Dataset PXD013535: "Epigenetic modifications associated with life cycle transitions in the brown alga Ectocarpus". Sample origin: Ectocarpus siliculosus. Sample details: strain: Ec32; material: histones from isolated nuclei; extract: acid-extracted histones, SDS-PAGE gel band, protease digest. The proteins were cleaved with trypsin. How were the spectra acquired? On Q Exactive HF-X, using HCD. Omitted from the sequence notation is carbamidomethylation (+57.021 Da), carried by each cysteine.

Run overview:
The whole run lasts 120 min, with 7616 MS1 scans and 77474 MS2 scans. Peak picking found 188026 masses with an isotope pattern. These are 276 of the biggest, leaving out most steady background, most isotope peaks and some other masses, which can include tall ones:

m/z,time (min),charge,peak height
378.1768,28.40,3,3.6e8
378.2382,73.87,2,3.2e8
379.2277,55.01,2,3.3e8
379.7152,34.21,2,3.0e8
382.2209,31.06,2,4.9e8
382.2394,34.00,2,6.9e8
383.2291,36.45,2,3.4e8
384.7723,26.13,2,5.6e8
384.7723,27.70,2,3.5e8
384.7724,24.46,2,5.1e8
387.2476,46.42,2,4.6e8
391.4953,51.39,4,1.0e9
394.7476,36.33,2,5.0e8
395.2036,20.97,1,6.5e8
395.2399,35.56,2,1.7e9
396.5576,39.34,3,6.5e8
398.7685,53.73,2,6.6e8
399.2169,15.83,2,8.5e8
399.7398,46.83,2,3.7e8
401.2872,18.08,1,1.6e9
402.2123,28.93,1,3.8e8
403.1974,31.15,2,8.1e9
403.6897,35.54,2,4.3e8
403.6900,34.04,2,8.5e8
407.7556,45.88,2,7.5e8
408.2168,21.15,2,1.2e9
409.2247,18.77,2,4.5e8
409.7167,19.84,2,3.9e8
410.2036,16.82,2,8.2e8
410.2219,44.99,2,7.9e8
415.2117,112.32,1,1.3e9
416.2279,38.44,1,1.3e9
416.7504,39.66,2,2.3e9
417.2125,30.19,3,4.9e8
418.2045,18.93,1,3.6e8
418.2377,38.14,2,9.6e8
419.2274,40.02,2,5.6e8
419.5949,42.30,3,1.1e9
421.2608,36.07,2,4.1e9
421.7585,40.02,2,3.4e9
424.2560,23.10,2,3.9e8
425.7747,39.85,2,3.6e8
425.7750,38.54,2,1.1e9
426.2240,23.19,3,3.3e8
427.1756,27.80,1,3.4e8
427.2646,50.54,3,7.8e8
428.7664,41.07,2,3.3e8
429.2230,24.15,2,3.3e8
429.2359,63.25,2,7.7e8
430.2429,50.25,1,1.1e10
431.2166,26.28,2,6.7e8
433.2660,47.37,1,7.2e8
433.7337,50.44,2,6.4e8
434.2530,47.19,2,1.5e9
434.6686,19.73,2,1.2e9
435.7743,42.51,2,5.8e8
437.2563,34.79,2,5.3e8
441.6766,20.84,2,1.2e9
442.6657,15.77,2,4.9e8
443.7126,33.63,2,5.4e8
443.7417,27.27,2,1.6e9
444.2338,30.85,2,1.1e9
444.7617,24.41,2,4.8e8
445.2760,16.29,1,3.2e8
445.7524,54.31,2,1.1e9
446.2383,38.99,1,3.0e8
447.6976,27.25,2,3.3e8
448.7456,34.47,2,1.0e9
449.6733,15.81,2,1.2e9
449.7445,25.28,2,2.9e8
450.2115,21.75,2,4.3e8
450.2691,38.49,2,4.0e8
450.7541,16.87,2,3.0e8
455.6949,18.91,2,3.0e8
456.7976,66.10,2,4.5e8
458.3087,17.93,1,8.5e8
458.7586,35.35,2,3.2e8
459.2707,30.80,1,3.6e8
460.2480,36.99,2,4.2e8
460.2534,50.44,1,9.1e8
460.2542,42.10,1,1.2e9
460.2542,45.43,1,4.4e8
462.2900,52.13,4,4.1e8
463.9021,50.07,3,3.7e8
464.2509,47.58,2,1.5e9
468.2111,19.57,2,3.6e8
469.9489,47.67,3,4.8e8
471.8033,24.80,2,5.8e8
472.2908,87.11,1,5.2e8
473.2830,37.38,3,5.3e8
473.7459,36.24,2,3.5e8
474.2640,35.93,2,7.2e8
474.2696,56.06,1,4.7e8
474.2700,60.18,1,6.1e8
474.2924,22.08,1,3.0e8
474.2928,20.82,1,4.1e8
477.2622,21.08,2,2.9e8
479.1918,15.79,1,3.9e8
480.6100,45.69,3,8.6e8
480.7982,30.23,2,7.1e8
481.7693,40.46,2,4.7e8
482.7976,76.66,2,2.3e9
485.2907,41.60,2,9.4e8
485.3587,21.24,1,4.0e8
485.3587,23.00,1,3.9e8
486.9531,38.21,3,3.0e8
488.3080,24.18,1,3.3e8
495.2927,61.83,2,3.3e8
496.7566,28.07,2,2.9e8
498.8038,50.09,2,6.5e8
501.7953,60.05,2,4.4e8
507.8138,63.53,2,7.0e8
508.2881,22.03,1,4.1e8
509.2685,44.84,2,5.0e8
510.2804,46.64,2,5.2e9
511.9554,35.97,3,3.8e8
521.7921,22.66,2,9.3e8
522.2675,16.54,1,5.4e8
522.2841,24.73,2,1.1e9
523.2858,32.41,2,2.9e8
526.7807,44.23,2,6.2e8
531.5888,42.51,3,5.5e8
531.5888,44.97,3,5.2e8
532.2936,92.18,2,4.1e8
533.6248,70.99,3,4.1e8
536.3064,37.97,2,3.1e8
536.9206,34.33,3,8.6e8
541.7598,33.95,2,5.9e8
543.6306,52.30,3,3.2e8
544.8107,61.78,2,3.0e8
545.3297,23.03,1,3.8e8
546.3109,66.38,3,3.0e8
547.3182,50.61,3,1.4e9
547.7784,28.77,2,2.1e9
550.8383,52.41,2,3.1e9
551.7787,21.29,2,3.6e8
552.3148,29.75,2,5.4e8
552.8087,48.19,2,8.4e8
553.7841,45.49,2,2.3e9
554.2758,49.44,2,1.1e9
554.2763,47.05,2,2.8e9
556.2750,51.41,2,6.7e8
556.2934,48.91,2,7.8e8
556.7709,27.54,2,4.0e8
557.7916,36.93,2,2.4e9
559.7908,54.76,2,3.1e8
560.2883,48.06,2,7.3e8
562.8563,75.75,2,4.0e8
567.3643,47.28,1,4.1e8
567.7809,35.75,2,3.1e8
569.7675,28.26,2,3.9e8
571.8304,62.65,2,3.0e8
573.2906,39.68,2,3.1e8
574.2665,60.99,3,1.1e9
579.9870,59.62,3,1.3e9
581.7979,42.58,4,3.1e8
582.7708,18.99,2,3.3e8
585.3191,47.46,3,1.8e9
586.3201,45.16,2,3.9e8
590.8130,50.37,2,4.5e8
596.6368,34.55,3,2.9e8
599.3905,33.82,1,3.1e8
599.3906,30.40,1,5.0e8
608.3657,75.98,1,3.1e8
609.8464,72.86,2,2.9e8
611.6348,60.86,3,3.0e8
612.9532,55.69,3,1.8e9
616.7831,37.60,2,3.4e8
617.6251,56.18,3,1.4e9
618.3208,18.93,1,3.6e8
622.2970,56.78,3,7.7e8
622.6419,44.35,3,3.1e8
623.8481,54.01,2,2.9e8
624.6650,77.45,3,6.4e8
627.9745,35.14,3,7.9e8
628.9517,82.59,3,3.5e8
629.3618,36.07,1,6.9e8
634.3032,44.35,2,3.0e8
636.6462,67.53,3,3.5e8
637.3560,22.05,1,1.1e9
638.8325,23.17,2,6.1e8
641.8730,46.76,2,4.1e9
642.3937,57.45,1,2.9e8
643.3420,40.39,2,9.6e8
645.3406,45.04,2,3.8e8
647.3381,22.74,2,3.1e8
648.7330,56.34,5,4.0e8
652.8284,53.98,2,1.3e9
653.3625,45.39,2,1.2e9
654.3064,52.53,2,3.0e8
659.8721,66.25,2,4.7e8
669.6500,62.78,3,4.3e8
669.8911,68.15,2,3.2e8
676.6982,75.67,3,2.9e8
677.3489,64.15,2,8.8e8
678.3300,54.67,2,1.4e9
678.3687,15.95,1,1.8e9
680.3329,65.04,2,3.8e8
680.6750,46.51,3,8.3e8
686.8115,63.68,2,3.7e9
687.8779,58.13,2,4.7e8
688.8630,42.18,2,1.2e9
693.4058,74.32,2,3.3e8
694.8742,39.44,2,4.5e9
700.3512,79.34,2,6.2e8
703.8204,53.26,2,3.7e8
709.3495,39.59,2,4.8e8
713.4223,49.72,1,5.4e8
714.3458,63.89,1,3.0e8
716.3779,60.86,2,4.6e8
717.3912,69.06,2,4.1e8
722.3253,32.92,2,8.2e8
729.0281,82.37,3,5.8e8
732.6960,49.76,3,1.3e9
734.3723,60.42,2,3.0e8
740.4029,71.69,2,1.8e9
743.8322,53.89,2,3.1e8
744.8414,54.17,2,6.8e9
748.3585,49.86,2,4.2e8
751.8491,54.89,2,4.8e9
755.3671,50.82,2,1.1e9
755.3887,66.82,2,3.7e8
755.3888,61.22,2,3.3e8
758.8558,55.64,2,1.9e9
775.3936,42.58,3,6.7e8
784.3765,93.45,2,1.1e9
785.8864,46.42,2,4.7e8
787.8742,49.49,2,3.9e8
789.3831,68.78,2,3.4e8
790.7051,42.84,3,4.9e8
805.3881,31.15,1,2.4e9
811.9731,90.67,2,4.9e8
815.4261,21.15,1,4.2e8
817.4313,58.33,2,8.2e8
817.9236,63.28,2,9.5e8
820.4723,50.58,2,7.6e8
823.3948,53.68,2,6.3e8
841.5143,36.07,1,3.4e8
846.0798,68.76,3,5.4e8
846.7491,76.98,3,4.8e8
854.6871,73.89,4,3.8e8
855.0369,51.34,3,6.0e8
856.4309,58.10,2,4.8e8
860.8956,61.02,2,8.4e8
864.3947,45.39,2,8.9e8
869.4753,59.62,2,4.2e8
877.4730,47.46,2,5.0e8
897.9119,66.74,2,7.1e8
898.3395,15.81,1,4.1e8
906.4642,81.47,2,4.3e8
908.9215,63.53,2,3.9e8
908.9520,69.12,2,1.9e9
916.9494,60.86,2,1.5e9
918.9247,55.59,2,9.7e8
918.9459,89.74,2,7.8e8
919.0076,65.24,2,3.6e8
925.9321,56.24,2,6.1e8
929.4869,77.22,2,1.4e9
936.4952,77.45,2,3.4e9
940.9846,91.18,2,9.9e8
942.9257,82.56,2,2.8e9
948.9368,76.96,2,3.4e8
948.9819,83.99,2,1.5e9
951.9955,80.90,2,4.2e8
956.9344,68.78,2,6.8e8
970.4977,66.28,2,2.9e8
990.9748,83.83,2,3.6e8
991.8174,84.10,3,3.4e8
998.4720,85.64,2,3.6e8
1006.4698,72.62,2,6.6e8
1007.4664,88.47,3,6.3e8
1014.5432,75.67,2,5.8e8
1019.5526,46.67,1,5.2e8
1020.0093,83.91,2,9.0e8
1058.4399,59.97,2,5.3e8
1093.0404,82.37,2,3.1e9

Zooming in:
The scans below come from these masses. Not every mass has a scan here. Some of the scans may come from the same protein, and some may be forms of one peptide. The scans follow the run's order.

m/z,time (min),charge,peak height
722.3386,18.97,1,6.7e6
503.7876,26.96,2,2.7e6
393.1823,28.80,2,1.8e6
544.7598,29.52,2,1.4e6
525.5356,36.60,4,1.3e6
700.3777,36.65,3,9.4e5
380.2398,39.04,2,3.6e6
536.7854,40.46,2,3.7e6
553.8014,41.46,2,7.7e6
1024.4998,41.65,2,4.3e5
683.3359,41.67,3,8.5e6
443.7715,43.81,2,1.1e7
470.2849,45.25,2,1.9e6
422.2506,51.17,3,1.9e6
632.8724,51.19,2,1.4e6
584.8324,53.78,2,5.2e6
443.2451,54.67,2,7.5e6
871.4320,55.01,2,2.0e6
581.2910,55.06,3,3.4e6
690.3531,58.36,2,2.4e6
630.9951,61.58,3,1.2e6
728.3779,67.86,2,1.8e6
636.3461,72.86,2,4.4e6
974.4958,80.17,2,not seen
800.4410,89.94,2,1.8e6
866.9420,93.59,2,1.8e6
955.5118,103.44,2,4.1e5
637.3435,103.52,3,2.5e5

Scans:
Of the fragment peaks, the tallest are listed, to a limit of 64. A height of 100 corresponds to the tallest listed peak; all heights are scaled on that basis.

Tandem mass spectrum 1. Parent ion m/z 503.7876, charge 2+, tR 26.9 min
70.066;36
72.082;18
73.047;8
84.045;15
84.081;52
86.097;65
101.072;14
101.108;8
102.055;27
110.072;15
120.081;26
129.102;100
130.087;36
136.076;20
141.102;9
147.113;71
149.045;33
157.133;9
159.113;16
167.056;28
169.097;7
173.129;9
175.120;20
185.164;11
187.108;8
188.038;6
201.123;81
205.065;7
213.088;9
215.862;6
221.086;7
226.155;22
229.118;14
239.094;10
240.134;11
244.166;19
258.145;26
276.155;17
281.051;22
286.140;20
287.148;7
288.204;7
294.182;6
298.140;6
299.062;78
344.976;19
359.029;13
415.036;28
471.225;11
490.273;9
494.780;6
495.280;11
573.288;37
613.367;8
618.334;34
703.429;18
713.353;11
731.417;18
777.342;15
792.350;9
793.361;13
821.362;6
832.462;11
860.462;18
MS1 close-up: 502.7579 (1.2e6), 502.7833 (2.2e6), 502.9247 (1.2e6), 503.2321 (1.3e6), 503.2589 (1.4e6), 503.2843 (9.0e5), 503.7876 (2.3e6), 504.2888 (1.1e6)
Peak labels: 147.113 [y1 +K], 276.155 [y2 +E], 490.273 [b4], 618.334 [b5 +Q], 731.417 [b6 +L], 860.462 [b7 +E], 129.102 [y1-H2O], 130.087 [y1-NH3], 258.145 [y2-H2O], 832.462 [y7-H2O], 703.429 [a6], 494.780 [precursor-H2O²⁺], 84.045 [immonium E-H2O], 84.081 [immonium K-NH3], 86.097 [immonium L/I], 101.072 [immonium Q], 101.108 [immonium K], 102.055 [immonium E], 136.076 [immonium Y]
Candidates:
* RYLGQLEK, very high
Protein: biotin carboxylase (ACC, D7G4Z4)

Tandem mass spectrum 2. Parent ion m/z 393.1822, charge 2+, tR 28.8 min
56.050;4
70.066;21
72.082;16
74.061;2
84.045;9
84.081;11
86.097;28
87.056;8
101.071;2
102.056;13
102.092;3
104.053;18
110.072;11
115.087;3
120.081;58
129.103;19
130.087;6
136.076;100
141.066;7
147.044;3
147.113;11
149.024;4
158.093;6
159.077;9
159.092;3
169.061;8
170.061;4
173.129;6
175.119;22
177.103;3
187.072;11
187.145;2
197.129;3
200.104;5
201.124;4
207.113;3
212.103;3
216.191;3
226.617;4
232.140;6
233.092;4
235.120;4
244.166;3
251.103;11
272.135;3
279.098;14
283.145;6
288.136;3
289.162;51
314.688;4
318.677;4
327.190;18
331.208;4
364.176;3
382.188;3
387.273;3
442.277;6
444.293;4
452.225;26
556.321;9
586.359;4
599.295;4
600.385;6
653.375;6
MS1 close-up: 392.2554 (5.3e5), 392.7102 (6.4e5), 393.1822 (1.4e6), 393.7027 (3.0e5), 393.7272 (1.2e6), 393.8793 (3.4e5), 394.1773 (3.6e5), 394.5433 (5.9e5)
Peak labels: 175.119 [y1 +R], 232.140 [y2 +G], 289.162 [y3 +G], 452.225 [y4 +Y], 226.617 [y4²⁺], 599.295 [y5 +F], 187.072 [b2 +EG], 158.093 [y1-NH3], 272.135 [y3-NH3], 169.061 [b2-H2O], 102.056 [a1], 159.077 [a2], 84.045 [immonium E-H2O], 120.081 [immonium F], 136.076 [immonium Y]
Candidates:
* EGFYGGR, high
Protein: Gamma-glutamyl transpeptidase (GGT, D8LF05)

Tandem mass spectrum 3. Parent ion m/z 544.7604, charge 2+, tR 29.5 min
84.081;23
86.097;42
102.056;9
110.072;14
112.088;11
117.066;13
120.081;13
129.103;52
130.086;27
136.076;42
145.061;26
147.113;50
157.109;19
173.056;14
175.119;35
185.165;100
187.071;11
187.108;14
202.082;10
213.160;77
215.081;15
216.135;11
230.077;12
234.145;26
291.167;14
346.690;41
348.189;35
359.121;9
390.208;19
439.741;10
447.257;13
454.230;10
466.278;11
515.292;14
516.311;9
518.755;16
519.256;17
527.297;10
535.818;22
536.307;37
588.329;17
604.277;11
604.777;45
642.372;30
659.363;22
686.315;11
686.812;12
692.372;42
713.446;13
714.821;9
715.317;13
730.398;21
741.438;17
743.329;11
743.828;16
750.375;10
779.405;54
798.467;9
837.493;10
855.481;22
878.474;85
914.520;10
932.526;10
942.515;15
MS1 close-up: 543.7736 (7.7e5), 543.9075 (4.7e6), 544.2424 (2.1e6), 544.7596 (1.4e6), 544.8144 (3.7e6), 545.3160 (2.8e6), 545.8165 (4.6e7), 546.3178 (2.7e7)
Peak labels: 175.119 [y1 +R], 588.329 [y4 +YLH], 659.363 [y5 +A], 730.398 [y6 +A], 173.056 [b2 +DG], 230.077 [b3 +G], 359.121 [b4 +E], 157.109 [y1-H2O], 145.061 [a2], 202.082 [a3], 86.097 [immonium L/I], 102.056 [immonium E], 110.072 [immonium H], 112.088 [immonium R-NH3], 136.076 [immonium Y]
Candidates:
* DGGEAAYLHR, moderate
Protein: Gamma-glutamyl transpeptidase (GGT, D8LF05), if the peptide is right

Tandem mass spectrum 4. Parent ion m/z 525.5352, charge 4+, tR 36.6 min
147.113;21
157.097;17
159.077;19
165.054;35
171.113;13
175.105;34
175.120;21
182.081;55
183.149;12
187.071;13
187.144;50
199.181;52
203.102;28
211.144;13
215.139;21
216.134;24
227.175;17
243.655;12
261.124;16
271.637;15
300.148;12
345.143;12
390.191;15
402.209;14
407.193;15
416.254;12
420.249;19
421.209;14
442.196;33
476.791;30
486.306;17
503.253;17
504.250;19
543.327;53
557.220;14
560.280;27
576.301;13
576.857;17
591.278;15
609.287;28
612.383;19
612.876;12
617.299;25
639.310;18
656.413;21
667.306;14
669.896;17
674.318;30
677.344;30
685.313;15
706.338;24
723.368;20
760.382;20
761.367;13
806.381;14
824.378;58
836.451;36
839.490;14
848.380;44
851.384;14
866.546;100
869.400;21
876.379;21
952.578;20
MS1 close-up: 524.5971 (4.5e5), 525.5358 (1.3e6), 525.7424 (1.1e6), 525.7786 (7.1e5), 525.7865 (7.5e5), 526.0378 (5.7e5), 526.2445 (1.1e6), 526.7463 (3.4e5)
Peak labels: 175.120 [y1 +R], 486.306 [y4 +PIT], 243.655 [y4²⁺], 543.327 [y5 +G], 656.413 [y6 +L], 866.546 [y8 +PL], 576.857 [y11²⁺ +ASK], 612.383 [y12²⁺ +A], 669.896 [y13²⁺ +D], 402.209 [b4], 503.253 [b5 +T], 560.280 [b6 +G], 617.299 [b7 +G], 674.318 [b8 +G], 761.367 [b9 +S], 876.379 [b10 +D], 271.637 [b6-H2O²⁺], 300.148 [b7-H2O²⁺]
Candidates:
* RTSGTGGGSDAASKPLLGPITR, very high
Protein: BAX inhibitor motif-containing protein (Esi_0005_0163, D8LNS4)
Probably mixed in: TTYKDPYY [z=2] - 182.081 [y1], 203.102 [b2], 345.143 [y2], 442.196 [y3], 609.287 [b5], 706.338 [b6], 848.380 [y6], 869.400 [b7]

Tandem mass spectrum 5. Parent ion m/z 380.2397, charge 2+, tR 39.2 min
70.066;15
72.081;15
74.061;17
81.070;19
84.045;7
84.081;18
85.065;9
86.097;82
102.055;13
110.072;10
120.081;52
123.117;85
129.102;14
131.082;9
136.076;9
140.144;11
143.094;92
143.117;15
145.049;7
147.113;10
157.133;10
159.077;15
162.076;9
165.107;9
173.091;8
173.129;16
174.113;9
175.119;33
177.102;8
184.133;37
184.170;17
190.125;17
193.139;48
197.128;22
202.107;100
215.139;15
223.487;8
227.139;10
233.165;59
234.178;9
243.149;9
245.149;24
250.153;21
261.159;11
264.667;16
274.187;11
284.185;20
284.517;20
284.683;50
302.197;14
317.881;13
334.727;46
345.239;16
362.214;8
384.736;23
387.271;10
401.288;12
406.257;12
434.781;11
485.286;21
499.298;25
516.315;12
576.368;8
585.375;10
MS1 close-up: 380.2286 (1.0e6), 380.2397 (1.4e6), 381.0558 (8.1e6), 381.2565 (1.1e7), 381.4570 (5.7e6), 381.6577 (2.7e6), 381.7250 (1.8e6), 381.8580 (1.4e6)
Peak labels: nothing assigned
Candidates: unknown

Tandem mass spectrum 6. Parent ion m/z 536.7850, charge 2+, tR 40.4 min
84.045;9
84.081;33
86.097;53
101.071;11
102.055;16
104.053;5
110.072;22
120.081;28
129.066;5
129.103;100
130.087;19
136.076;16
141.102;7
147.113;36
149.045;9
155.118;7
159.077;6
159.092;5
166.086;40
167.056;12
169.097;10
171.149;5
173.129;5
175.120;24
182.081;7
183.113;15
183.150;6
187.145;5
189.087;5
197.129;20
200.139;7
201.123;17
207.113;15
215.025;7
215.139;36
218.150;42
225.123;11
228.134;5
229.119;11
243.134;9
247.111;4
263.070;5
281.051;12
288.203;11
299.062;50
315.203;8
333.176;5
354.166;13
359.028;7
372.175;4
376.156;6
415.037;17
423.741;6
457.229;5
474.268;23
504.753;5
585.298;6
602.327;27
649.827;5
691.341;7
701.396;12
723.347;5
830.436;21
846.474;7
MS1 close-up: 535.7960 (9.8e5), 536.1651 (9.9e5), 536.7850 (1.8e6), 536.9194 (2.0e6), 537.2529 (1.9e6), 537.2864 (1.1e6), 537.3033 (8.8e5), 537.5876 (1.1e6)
Peak labels: 175.120 [y1 +R], 288.203 [y2 +I], 474.268 [y4 +GE], 602.327 [y5 +Q], 701.396 [y6 +V], 830.436 [y7 +E], 243.134 [b2 +EI], 372.175 [b3 +E], 585.298 [y5-NH3], 225.123 [b2-H2O], 354.166 [b3-H2O], 102.055 [a1], 215.139 [a2], 84.045 [immonium E-H2O], 86.097 [immonium L/I], 101.071 [immonium Q]
Candidates:
* EIEVQGEIR, high
Protein: biotin carboxylase (ACC, D7G4Z4)

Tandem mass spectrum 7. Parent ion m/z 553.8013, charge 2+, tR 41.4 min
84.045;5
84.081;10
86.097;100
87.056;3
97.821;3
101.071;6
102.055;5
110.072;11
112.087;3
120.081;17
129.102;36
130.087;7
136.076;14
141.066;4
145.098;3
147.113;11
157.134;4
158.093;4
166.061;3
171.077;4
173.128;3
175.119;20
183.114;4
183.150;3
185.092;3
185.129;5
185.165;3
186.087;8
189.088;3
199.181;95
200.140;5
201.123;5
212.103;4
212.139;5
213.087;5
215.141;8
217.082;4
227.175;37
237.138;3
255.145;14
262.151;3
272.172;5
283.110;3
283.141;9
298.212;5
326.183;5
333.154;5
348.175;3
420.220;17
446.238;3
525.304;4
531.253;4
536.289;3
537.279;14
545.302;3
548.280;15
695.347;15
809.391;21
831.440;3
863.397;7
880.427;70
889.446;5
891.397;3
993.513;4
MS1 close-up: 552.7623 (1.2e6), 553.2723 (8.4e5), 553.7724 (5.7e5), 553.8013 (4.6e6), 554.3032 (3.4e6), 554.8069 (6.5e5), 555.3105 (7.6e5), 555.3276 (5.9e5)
Peak labels: 175.119 [y1 +R], 262.151 [y2 +S], 420.220 [y4 +GT], 548.280 [y5 +Q], 695.347 [y6 +F], 348.175 [y6²⁺], 809.391 [y7 +N], 880.427 [y8 +A], 993.513 [y9 +I], 227.175 [b2 +LI], 298.212 [b3 +A], 158.093 [y1-NH3], 531.253 [y5-NH3], 863.397 [y8-NH3], 199.181 [a2], 157.134 [internal IA-CO], 171.077 [internal TS-H2O], 185.129 [internal IA], 186.087 [internal AN], 189.088 [internal TS], 333.154 [internal ANF], 446.238 [internal IANF], 84.045 [immonium Q-NH3], 86.097 [immonium L/I], 87.056 [immonium N], 101.071 [immonium Q], 112.087 [immonium R-NH3], 120.081 [immonium F]
Candidates:
* LIANFQGTSR, very high
Protein: biotin carboxylase (ACC, D7G4Z4)

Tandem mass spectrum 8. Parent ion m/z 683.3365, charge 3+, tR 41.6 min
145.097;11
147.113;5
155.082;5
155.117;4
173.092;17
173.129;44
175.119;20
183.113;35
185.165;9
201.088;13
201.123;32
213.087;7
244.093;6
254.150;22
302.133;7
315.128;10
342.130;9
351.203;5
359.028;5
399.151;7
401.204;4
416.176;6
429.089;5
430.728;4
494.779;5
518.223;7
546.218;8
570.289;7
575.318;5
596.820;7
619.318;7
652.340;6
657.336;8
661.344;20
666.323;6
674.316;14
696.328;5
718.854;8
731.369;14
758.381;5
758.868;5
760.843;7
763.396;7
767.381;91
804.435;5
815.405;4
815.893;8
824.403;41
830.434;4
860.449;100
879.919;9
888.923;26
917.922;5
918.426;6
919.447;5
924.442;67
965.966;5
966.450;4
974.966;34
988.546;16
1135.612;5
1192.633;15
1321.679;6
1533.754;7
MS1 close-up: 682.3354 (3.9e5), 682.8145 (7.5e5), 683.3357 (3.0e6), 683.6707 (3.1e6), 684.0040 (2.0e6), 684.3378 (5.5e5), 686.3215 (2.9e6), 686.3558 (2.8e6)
Peak labels: 175.119 [y1 +R], 575.318 [y5], 763.396 [y7 +TS], 860.449 [y8 +P], 430.728 [y8²⁺], 988.546 [y9 +K], 494.779 [y9²⁺], 1135.612 [y10 +F], 1192.633 [y11 +G], 596.820 [y11²⁺], 1321.679 [y12 +E], 661.344 [y12²⁺], 718.854 [y13²⁺ +D], 1533.754 [y14 +P], 767.381 [y14²⁺], 824.403 [y15²⁺ +N], 888.923 [y16²⁺ +E], 924.442 [y17²⁺ +A], 974.966 [y18²⁺ +T], 201.123 [b2 +VT], 401.204 [b4 +AE], 652.340 [y12-H2O²⁺], 758.381 [y14-H2O²⁺], 758.868 [y14-NH3²⁺], 815.405 [y15-H2O²⁺], 815.893 [y15-NH3²⁺], 879.919 [y16-H2O²⁺], 965.966 [y18-H2O²⁺], 966.450 [y18-NH3²⁺], 183.113 [b2-H2O], 254.150 [b3-H2O], 173.129 [a2], 145.097 [internal TA-CO], 155.082 [internal TA-H2O], 173.092 [internal TA], 201.088 [internal AE], 213.087 [internal PD], 244.093 [internal EN], 302.133 [internal TAE], 315.128 [internal AEN], 342.130 [internal PDE], 399.151 [internal PDEG], 416.176 [internal TAEN], 546.218 [internal PDEGF], 674.316 [internal PDEGFK]
Candidates:
* VTAENPDEGFKPTSGTIER, very high
Protein: biotin carboxylase (ACC, D7G4Z4)

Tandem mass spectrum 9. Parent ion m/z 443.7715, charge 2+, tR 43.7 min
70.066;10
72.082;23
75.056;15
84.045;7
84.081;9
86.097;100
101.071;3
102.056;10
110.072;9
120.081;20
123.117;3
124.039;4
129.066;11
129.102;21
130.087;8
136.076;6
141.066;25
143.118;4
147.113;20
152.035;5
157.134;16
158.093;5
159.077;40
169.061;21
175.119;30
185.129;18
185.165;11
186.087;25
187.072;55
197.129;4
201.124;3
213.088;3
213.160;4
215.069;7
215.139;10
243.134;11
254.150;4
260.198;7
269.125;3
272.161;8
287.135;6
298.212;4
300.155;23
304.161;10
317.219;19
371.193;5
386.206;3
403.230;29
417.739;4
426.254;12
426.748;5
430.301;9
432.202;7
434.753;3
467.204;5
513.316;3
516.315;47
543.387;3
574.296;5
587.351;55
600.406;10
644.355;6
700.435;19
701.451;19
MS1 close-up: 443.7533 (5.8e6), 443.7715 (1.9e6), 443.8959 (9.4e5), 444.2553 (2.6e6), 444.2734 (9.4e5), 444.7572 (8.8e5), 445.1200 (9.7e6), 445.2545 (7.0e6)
Peak labels: 147.113 [y1 +K], 260.198 [y2 +L], 317.219 [y3 +G], 430.301 [y4 +I], 543.387 [y5 +L], 600.406 [y6 +G], 701.451 [y7 +T], 186.087 [b2 +GQ], 287.135 [b3 +T], 129.102 [y1-H2O], 130.087 [y1-NH3], 169.061 [b2-NH3], 269.125 [b3-H2O], 158.093 [a2], 254.150 [internal TGL-H2O], 272.161 [internal TGL], 84.045 [immonium Q-NH3], 84.081 [immonium K-NH3], 86.097 [immonium L/I], 101.071 [immonium Q]
Candidates:
* GQTGLIGLK, very high
Protein: biotin carboxylase (ACC, D7G4Z4)

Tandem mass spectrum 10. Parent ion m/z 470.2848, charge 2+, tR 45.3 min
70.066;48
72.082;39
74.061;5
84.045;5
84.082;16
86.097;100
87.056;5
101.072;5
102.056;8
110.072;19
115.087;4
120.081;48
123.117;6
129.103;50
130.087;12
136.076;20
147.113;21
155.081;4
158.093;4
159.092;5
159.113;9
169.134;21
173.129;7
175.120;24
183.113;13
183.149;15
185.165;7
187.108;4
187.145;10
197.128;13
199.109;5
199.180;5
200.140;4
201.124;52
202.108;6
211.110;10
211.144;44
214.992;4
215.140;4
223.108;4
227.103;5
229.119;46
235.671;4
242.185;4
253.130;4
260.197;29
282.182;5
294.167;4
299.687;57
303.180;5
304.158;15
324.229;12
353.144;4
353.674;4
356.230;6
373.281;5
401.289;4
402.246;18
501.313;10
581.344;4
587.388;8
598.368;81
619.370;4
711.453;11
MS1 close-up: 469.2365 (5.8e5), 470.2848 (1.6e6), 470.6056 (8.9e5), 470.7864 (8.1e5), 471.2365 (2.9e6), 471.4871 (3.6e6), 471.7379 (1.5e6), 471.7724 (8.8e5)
Peak labels: 175.120 [y1 +R], 303.180 [y2 +Q], 402.246 [y3 +V], 501.313 [y4 +V], 598.368 [y5 +P], 299.687 [y5²⁺], 711.453 [y6 +L], 356.230 [y6²⁺], 229.119 [b2 +EV], 158.093 [y1-NH3], 581.344 [y5-NH3], 211.110 [b2-H2O], 102.056 [a1], 201.124 [a2], 169.134 [internal PV-CO], 183.149 [internal LP-CO], 197.128 [internal PV], 211.144 [internal LP], 70.066 [immonium P], 72.082 [immonium V], 84.045 [immonium E-H2O], 86.097 [immonium L/I], 101.072 [immonium Q]
Candidates:
* EVLPVVQR, very high
Protein: Uncharacterized protein (Esi_0342_0021, D7FYE4)

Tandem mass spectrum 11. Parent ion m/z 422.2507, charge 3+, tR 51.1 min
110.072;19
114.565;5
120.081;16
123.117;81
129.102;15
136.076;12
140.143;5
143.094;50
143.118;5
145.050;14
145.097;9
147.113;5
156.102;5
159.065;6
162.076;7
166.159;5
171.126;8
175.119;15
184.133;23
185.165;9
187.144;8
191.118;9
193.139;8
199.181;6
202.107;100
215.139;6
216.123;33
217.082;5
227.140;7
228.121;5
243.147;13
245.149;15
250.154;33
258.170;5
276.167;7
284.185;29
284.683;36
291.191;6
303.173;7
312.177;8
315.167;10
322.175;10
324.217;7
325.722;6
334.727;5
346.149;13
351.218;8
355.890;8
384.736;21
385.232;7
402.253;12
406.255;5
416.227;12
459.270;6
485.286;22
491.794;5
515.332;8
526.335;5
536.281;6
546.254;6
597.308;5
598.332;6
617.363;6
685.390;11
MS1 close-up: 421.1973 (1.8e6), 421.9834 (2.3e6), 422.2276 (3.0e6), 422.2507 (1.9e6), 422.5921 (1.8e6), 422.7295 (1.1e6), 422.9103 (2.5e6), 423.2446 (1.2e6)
Peak labels: 175.119 [y1 +R], 303.173 [y2 +Q], 402.253 [y3 +V], 515.332 [y4 +L], 258.170 [y4²⁺], 536.281 [b5], 406.255 [y7-NH3²⁺], 110.072 [immonium H]
Candidates:
* LDHAVLTLVQR, high
Protein: biotin carboxylase (ACC, D7G4Z4)

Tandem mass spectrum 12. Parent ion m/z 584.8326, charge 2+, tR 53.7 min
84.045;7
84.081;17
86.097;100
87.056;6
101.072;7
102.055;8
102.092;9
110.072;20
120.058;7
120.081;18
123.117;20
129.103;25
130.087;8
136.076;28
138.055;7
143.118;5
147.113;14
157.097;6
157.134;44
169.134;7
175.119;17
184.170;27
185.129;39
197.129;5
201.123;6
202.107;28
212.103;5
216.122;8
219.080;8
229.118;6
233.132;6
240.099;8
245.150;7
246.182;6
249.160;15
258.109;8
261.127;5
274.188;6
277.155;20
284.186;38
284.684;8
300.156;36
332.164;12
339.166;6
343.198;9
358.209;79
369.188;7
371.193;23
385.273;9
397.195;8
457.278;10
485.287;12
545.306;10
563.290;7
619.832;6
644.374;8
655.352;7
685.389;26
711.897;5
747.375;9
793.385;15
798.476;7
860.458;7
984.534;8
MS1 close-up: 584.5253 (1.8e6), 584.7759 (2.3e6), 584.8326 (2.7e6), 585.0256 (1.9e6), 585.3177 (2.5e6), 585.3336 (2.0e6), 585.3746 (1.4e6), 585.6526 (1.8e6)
Peak labels: 147.113 [y1 +K], 358.209 [y4 +PGG], 457.278 [y5 +V], 685.389 [y7 +VE], 343.198 [y7²⁺], 798.476 [y8 +I], 984.534 [y10 +DA], 185.129 [b2 +LA], 300.156 [b3 +D], 371.193 [b4 +A], 129.103 [y1-H2O], 130.087 [y1-NH3], 157.134 [a2], 169.134 [internal VP-CO], 197.129 [internal VP], 201.123 [internal VE-CO], 212.103 [internal PGG], 229.118 [internal VE], 258.109 [internal ADA], 84.045 [immonium E-H2O], 84.081 [immonium K-NH3], 86.097 [immonium L/I], 102.055 [immonium E]
Candidates:
* LADAIVEVPGGK, very high
Protein: biotin carboxylase (ACC, D7G4Z4)

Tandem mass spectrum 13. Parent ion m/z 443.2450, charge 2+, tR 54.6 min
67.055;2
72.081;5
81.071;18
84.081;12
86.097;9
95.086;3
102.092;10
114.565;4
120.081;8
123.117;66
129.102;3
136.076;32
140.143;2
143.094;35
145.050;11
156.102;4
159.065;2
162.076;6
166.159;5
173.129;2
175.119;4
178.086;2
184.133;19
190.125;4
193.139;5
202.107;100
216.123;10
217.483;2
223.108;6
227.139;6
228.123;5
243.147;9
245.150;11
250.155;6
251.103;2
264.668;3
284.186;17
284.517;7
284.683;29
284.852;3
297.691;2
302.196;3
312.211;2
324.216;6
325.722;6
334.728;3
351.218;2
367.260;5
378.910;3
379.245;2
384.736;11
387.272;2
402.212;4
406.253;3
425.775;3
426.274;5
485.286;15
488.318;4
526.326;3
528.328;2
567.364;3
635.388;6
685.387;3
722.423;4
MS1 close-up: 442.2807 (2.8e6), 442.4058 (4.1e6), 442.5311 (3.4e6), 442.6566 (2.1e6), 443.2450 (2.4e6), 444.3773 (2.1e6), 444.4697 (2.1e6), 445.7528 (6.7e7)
Peak labels: 175.119 [y1 +R], 387.272 [y3 +VL], 488.318 [y4 +T], 635.388 [y5 +F], 722.423 [y6 +S], 251.103 [b2 +YS], 223.108 [a2], 72.081 [immonium V], 86.097 [immonium L/I], 120.081 [immonium F], 136.076 [immonium Y]
Candidates:
* YSFTVLR, high
Protein: biotin carboxylase (ACC, D7G4Z4)

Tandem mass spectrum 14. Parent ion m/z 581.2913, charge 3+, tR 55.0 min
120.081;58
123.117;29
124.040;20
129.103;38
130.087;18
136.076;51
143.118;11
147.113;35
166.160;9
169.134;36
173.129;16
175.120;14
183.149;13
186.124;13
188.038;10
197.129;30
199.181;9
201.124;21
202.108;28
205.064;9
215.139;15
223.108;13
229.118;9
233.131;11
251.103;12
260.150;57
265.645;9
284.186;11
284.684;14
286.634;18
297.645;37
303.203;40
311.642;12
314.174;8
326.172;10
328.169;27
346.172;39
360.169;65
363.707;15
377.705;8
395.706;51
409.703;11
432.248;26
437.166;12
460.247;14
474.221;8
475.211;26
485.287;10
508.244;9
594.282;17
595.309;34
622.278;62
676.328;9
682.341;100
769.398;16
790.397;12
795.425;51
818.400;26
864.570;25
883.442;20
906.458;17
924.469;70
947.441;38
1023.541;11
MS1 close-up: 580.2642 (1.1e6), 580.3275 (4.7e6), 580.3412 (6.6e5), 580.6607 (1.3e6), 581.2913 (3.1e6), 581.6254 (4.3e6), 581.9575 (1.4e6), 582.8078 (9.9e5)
Peak labels: 147.113 [y1 +K], 303.203 [y3 +GV], 432.248 [y4 +E], 595.309 [y5 +Y], 682.341 [y6 +S], 795.425 [y7 +I], 924.469 [y8 +E], 1023.541 [y9 +V], 769.398 [y13²⁺], 205.064 [b2 +GM[Oxidation]], 475.211 [b4 +NR], 622.278 [b5 +F], 311.642 [b5²⁺], 360.169 [b6²⁺ +P], 818.400 [b7 +V], 409.703 [b7²⁺], 947.441 [b8 +E], 474.221 [b8²⁺], 129.103 [y1-H2O], 130.087 [y1-NH3], 906.458 [y8-H2O], 883.442 [b8-CH4SO], 594.282 [a5], 169.134 [internal PV-CO], 173.129 [internal IS-CO], 197.129 [internal PV], 201.124 [internal IS], 223.108 [internal SY-CO], 229.118 [internal VE], 251.103 [internal SY], 326.172 [internal PVE], 437.166 [internal SYEG], 120.081 [immonium F], 136.076 [immonium Y]
Candidates:
* GM[Oxidation]NRFPVEISYEGVK, very high
Protein: biotin carboxylase (ACC, D7G4Z4)

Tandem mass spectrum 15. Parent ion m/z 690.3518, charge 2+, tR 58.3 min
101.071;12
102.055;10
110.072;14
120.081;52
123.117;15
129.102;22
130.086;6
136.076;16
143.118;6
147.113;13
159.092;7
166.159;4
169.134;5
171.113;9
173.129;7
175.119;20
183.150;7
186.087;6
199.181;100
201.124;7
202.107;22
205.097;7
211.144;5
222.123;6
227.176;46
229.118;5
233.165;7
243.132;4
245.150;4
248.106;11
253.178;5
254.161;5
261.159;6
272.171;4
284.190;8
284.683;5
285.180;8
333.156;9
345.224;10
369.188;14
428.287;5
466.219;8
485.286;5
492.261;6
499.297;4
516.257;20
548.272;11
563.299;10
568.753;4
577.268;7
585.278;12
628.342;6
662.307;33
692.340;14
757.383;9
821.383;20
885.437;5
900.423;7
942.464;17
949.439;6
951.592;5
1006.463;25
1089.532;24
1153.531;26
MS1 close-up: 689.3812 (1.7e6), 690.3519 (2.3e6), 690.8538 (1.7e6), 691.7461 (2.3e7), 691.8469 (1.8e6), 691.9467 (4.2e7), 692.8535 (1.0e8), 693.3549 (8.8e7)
Peak labels: 175.119 [y1 +R], 345.224 [y3 +GL], 492.261 [y4 +M[Oxidation]], 563.299 [y5 +A], 692.340 [y6 +E], 821.383 [y7 +E], 949.439 [y8 +Q], 1006.463 [y9 +G], 1153.531 [y10 +F], 577.268 [y10²⁺], 227.176 [b2 +LI], 499.297 [y5-CH4SO], 628.342 [y6-CH4SO], 757.383 [y7-CH4SO], 885.437 [y8-CH4SO], 466.219 [y8-H2O²⁺], 942.464 [y9-CH4SO], 1089.532 [y10-CH4SO], 568.753 [y10-NH3²⁺], 199.181 [a2], 143.118 [internal GL-CO], 171.113 [internal GL], 186.087 [internal GQ], 205.097 [internal FG], 233.165 [internal IF-CO], 261.159 [internal IF], 333.156 [internal FGQ], 101.071 [immonium Q], 102.055 [immonium E], 120.081 [immonium F]
Candidates:
* LIFGQEEAM[Oxidation]GLR, very high
Protein: biotin carboxylase (ACC, D7G4Z4)

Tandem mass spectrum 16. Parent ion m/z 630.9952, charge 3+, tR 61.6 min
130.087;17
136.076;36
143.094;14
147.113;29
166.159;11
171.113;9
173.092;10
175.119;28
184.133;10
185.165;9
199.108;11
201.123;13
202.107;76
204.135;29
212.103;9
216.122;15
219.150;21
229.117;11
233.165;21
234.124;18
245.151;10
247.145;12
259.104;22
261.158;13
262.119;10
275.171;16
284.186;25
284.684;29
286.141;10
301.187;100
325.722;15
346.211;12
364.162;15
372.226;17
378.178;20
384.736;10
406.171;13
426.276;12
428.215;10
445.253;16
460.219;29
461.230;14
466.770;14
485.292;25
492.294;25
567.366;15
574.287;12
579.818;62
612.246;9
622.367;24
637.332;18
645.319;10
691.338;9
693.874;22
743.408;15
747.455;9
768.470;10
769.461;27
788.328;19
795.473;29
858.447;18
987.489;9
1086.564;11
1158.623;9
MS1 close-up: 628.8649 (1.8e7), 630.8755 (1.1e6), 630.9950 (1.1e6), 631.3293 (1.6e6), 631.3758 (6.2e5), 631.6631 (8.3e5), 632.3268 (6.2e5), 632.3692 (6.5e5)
Peak labels: 147.113 [y1 +K], 204.135 [y2 +G], 301.187 [y3 +P], 372.226 [y4 +A], 795.473 [y8], 466.770 [y9²⁺ +H], 1158.623 [y11 +PE], 579.818 [y11²⁺], 637.332 [y12²⁺ +D], 693.874 [y13²⁺ +L], 743.408 [y14²⁺ +V], 259.104 [b3 +GSN], 406.171 [b4 +F], 130.087 [y1-NH3], 378.178 [a4], 364.162 [internal PEH]
Candidates:
* GSNFVLDPEHPNVLAPGK, very high
Protein: Gamma-glutamyl transpeptidase (GGT, D8LF05)

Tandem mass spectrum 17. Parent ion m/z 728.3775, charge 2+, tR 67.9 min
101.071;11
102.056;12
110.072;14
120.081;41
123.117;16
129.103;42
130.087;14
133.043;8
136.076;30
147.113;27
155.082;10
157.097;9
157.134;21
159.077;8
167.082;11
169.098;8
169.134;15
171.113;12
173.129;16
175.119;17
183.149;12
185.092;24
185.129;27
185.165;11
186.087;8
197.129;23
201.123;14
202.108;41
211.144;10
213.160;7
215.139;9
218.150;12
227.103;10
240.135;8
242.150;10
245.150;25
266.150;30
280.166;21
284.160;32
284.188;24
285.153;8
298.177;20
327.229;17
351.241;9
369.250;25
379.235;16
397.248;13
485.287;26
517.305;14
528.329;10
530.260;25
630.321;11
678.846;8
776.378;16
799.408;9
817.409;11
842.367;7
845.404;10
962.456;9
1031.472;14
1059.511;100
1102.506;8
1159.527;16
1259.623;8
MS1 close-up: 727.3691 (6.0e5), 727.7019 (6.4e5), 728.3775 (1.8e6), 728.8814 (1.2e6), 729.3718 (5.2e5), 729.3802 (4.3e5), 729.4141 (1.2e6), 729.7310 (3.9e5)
Peak labels: 147.113 [y1 +K], 218.150 [y2 +A], 517.305 [y5 +GLE], 776.378 [y8 +SGD], 962.456 [y9 +W], 1059.511 [y10 +P], 530.260 [y10²⁺], 1259.623 [y12 +SI], 630.321 [y12²⁺], 678.846 [y13²⁺ +P], 197.129 [b2 +VP], 284.160 [b3 +S], 397.248 [b4 +I], 129.103 [y1-H2O], 130.087 [y1-NH3], 201.123 [y2-NH3], 266.150 [b3-H2O], 379.235 [b4-H2O], 169.134 [a2], 369.250 [a4], 280.166 [internal PSI-H2O], 298.177 [internal PSI], 102.056 [immonium E]
Candidates:
* VPSIPWSGDGLEAK, very high
Protein: biotin carboxylase (ACC, D7G4Z4)

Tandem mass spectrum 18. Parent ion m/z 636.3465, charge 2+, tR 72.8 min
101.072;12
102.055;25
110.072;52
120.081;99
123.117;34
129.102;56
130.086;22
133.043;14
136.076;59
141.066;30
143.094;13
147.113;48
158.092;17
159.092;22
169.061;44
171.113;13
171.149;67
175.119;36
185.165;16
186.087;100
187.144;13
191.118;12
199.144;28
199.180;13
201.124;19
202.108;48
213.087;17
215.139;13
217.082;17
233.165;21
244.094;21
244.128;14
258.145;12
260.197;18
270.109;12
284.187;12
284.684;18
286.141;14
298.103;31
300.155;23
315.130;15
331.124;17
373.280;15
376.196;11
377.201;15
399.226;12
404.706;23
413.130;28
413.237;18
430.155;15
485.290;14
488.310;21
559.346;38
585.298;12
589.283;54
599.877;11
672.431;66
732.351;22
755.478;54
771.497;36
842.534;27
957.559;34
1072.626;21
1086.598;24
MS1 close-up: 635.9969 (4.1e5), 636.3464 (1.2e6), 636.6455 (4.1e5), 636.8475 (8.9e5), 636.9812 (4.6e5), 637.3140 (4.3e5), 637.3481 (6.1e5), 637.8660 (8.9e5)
Peak labels: 147.113 [y1 +K], 260.197 [y2 +I], 373.280 [y3 +L], 488.310 [y4 +D], 559.346 [y5 +A], 672.431 [y6 +I], 771.497 [y7 +V], 842.534 [y8 +A], 957.559 [y9 +D], 1086.598 [y10 +E], 186.087 [b2 +AN], 315.130 [b3 +E], 430.155 [b4 +D], 129.102 [y1-H2O], 130.086 [y1-NH3], 169.061 [b2-NH3], 298.103 [b3-NH3], 413.130 [b4-NH3], 158.092 [a2], 286.141 [internal DAV], 300.155 [internal IAD], 399.226 [internal DAVI], 413.237 [internal IADL], 102.055 [immonium E]
Candidates:
* ANEDAVIADLIK, very high
Protein: biotin carboxylase (ACC, D7G4Z4)

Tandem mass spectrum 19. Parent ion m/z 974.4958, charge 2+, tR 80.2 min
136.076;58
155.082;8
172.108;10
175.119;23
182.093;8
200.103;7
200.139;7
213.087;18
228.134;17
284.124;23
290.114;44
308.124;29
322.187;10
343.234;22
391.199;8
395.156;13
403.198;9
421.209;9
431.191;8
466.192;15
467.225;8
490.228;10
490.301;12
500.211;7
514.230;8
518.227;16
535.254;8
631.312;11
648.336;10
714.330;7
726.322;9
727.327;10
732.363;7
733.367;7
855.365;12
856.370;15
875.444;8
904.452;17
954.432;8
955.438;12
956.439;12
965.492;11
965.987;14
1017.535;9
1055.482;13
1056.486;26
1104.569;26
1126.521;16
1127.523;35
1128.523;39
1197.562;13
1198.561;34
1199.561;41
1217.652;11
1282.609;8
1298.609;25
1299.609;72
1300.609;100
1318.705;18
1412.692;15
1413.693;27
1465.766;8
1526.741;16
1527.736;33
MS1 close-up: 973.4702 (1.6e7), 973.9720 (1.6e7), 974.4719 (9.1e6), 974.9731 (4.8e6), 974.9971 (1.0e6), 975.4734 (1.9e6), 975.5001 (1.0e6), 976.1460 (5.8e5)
Peak labels: 343.234 [y3 +PVK], 490.301 [y4 +F], 904.452 [y8], 1017.535 [y9 +I], 1104.569 [y10 +S], 1217.652 [y11 +L], 1318.705 [y12 +T], 1465.766 [y13 +F], 200.103 [b2 +QA], 182.093 [b2-H2O], 395.156 [b4-NH3], 466.192 [b5-NH3], 172.108 [a2], 965.492 [precursor-H2O²⁺], 965.987 [precursor-NH3²⁺], 284.124 [internal APD], 431.191 [internal PDAF]
Candidates:
* QAPDAFTLSINGQDFPVK, very high
Protein: biotin carboxylase (ACC, D7G4Z4)
Probably mixed in: GSYLNITAATVEQMYER [z=2] - 175.119 [y1], 308.124 [b3], 421.209 [b4], 467.225 [y3], 535.254 [b5], 648.336 [b6], 726.322 [y5], 855.365 [y6], 954.432 [y7], 1055.482 [y8], 1126.521 [y9], 1197.562 [y10], 1298.609 [y11]

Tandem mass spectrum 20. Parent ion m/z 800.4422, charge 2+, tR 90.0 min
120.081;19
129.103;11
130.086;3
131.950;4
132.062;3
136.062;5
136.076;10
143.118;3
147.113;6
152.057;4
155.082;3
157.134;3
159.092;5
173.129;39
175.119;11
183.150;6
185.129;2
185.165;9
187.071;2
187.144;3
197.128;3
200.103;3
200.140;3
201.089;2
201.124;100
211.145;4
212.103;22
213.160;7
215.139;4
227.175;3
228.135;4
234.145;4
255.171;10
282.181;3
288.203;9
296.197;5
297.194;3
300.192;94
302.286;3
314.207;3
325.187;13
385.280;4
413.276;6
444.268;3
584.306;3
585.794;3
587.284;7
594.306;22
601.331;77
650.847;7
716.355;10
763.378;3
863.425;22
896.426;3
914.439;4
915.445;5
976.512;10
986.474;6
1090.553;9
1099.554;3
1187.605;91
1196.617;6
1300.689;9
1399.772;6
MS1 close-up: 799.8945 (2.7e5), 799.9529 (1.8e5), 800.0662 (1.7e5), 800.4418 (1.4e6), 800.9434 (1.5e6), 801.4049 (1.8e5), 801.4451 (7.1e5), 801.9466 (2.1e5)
Peak labels: 175.119 [y1 +R], 288.203 [y2 +L], 601.331 [y5 +PSE], 716.355 [y6 +D], 863.425 [y7 +F], 976.512 [y8 +I], 1090.553 [y9 +N], 1187.605 [y10 +P], 594.306 [y10²⁺], 1300.689 [y11 +L], 650.847 [y11²⁺], 201.124 [b2 +TV], 300.192 [b3 +V], 413.276 [b4 +L], 584.306 [y5-NH3], 585.794 [y10-NH3²⁺], 282.181 [b3-H2O], 173.129 [a2], 385.280 [a4], 183.150 [internal LP-CO], 185.165 [internal VL-CO], 200.140 [internal NI-CO], 211.145 [internal LP], 212.103 [internal PN], 213.160 [internal VL], 228.135 [internal NI], 325.187 [internal LPN], 587.284 [internal PNIFD], 120.081 [immonium F]
Candidates:
* TVVLPNIFDPSELR, very high
Protein: biotin carboxylase (ACC, D7G4Z4)

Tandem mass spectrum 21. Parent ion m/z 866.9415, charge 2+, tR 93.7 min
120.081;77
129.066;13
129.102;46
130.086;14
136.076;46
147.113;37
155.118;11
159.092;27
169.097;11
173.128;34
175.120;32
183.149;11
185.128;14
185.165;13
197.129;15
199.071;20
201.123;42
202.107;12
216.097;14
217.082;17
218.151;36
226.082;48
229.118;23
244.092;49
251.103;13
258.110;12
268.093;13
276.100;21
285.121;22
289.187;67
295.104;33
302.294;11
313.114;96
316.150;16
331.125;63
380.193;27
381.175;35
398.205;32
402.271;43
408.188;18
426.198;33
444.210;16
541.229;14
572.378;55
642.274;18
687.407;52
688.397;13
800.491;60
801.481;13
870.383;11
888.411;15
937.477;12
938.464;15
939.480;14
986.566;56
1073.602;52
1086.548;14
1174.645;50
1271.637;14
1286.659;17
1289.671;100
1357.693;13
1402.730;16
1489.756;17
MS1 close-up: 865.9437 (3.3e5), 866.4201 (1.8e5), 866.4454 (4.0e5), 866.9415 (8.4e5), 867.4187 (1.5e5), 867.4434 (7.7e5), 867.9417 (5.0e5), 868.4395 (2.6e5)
Peak labels: 147.113 [y1 +K], 218.151 [y2 +A], 289.187 [y3 +A], 402.271 [y4 +I], 572.378 [y6 +GL], 687.407 [y7 +D], 800.491 [y8 +L], 986.566 [y9 +W], 1073.602 [y10 +S], 1174.645 [y11 +T], 1289.671 [y12 +D], 244.092 [b2 +EN], 331.125 [b3 +S], 444.210 [b4 +I], 129.102 [y1-H2O], 130.086 [y1-NH3], 201.123 [y2-NH3], 226.082 [b2-H2O], 313.114 [b3-H2O], 426.198 [b4-H2O], 541.229 [b5-H2O], 642.274 [b6-H2O], 216.097 [a2], 185.128 [internal IA], 199.071 [internal DT-H2O], 217.082 [internal DT], 229.118 [internal ID], 316.150 [internal SID], 159.092 [immonium W]
Candidates:
* ENSIDTSWLDGLIAAK, very high
Protein: biotin carboxylase (ACC, D7G4Z4)

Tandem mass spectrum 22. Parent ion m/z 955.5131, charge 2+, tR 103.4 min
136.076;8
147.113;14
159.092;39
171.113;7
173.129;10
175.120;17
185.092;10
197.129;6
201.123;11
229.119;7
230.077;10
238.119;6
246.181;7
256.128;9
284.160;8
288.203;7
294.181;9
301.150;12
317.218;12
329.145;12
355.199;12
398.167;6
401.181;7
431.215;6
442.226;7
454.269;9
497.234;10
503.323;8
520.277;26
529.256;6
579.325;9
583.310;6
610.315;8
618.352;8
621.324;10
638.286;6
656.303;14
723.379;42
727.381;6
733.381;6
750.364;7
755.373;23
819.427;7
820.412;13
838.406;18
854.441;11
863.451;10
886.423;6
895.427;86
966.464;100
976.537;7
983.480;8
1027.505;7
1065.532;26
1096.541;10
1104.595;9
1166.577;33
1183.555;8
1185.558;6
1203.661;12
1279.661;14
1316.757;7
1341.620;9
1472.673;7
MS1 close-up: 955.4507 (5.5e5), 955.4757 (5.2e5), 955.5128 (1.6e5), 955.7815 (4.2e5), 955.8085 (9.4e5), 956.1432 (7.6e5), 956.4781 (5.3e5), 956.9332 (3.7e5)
Peak labels: 147.113 [y1 +K], 294.181 [y2 +F], 520.277 [y4 +PE], 621.324 [y5 +T], 750.364 [y6 +E], 863.451 [y7 +L], 976.537 [y8 +L], 1104.595 [y9 +Q], 1203.661 [y10 +V], 1316.757 [y11 +L], 431.215 [b4], 185.092 [b2-H2O], 284.160 [b3-H2O], 136.076 [immonium Y]
Candidates:
* TTVEYLVQLLETPEFK, very high
Protein: biotin carboxylase (ACC, D7G4Z4)
Probably mixed in: VDWPSAVVEGGSSGSGLLTVAGDGSYQLR [z=3] - 175.120 [y1], 288.203 [y2], 401.181 [b3], 579.325 [y4], 656.303 [b6], 723.379 [y6], 755.373 [b7], 838.406 [y7], 854.441 [b8], 895.427 [y8], 966.464 [y9], 983.480 [b9], 1065.532 [y10], 1166.577 [y11], 1279.661 [y12], 1472.673 [b16]

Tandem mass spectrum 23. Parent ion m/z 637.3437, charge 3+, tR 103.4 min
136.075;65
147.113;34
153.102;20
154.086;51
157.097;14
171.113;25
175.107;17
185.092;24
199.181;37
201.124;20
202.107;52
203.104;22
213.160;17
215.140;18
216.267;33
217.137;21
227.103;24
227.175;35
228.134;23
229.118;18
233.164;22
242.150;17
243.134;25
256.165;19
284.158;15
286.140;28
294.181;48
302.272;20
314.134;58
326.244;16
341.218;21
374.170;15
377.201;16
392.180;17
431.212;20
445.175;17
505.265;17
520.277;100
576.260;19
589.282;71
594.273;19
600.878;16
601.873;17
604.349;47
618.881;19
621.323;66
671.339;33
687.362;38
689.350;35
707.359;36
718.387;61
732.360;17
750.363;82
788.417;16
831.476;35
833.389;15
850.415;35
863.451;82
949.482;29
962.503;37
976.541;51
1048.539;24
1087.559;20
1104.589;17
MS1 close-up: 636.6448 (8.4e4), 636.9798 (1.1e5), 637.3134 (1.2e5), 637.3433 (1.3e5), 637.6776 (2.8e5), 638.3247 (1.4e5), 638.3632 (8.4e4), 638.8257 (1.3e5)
The same neutral mass as scan 22, in a different charge state and at about the same time. The peaks in common include scan 22's y1, y2, y4, y5, y6, y7, y8 and y9.
Peak labels: 147.113 [y1 +K], 294.181 [y2 +F], 520.277 [y4 +PE], 621.323 [y5 +T], 750.363 [y6 +E], 863.451 [y7 +L], 976.541 [y8 +L], 1104.589 [y9 +Q], 203.104 [b2 +TT], 431.212 [b4 +VE], 594.273 [b5 +Y], 707.359 [b6 +L], 732.360 [y6-H2O], 1087.559 [y9-NH3], 185.092 [b2-H2O], 284.158 [b3-H2O], 576.260 [b5-H2O], 689.350 [b6-H2O], 788.417 [b7-H2O], 175.107 [a2], 199.181 [internal LL-CO], 201.124 [internal TV], 213.160 [internal LV], 215.140 [internal LE-CO], 227.103 [internal PE], 227.175 [internal LL], 228.134 [internal VQ], 229.118 [internal VE], 242.150 [internal QL], 243.134 [internal LE], 341.218 [internal LVQ], 374.170 [internal PEF], 392.180 [internal VEY], 505.265 [internal VEYL], 136.075 [immonium Y]
Candidates:
* TTVEYLVQLLETPEFK, very high
Protein: biotin carboxylase (ACC, D7G4Z4)

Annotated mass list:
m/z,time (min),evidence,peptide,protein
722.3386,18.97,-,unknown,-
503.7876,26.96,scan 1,RYLGQLEK,ACC
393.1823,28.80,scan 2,EGFYGGR,GGT
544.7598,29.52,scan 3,DGGEAAYLHR (uncertain),"GGT, if the peptide is right"
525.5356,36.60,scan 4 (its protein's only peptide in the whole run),RTSGTGGGSDAASKPLLGPITR,BAX inhibitor motif-containing protein (D8LNS4) (rests on one peptide)
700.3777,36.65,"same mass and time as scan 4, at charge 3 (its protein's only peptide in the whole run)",RTSGTGGGSDAASKPLLGPITR,BAX inhibitor motif-containing protein (D8LNS4) (rests on one peptide)
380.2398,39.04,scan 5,unknown,-
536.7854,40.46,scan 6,EIEVQGEIR,ACC
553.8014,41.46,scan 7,LIANFQGTSR,ACC
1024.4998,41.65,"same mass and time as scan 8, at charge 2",VTAENPDEGFKPTSGTIER,ACC
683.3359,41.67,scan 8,VTAENPDEGFKPTSGTIER,ACC
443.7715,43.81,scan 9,GQTGLIGLK,ACC
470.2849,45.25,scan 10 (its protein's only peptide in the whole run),EVLPVVQR,Uncharacterized protein (D7FYE4) (rests on one peptide)
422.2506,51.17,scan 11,LDHAVLTLVQR,ACC
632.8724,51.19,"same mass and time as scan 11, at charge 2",LDHAVLTLVQR,ACC
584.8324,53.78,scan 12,LADAIVEVPGGK,ACC
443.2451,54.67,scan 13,YSFTVLR,ACC
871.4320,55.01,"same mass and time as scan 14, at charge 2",GM[Oxidation]NRFPVEISYEGVK,ACC
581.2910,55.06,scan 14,GM[Oxidation]NRFPVEISYEGVK,ACC
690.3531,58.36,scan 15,LIFGQEEAM[Oxidation]GLR,ACC
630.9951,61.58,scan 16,GSNFVLDPEHPNVLAPGK,GGT
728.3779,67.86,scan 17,VPSIPWSGDGLEAK,ACC
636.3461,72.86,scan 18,ANEDAVIADLIK,ACC
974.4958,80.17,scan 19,QAPDAFTLSINGQDFPVK,ACC
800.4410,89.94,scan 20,TVVLPNIFDPSELR,ACC
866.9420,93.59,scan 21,ENSIDTSWLDGLIAAK,ACC
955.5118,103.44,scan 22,TTVEYLVQLLETPEFK,ACC
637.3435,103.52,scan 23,TTVEYLVQLLETPEFK,ACC

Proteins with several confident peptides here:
- Scans 1, 6, 7, 8, 9, 11, 12, 13, 14, 15, 17, 18, 19, 20, 21, 22 and 23: 16 peptides of biotin carboxylase (ACC, D7G4Z4). These scans cover residues 127-138, 211-224, 348-366, 418-458, 488-544, 553-574, 581-594, 723-733 and 745-756 of its 798 residues.
- Scans 2 and 16: 2 peptides of Gamma-glutamyl transpeptidase (GGT, D8LF05). These scans cover residues 232-238 and 418-435 of its 590 residues. Scan 3 may belong here too.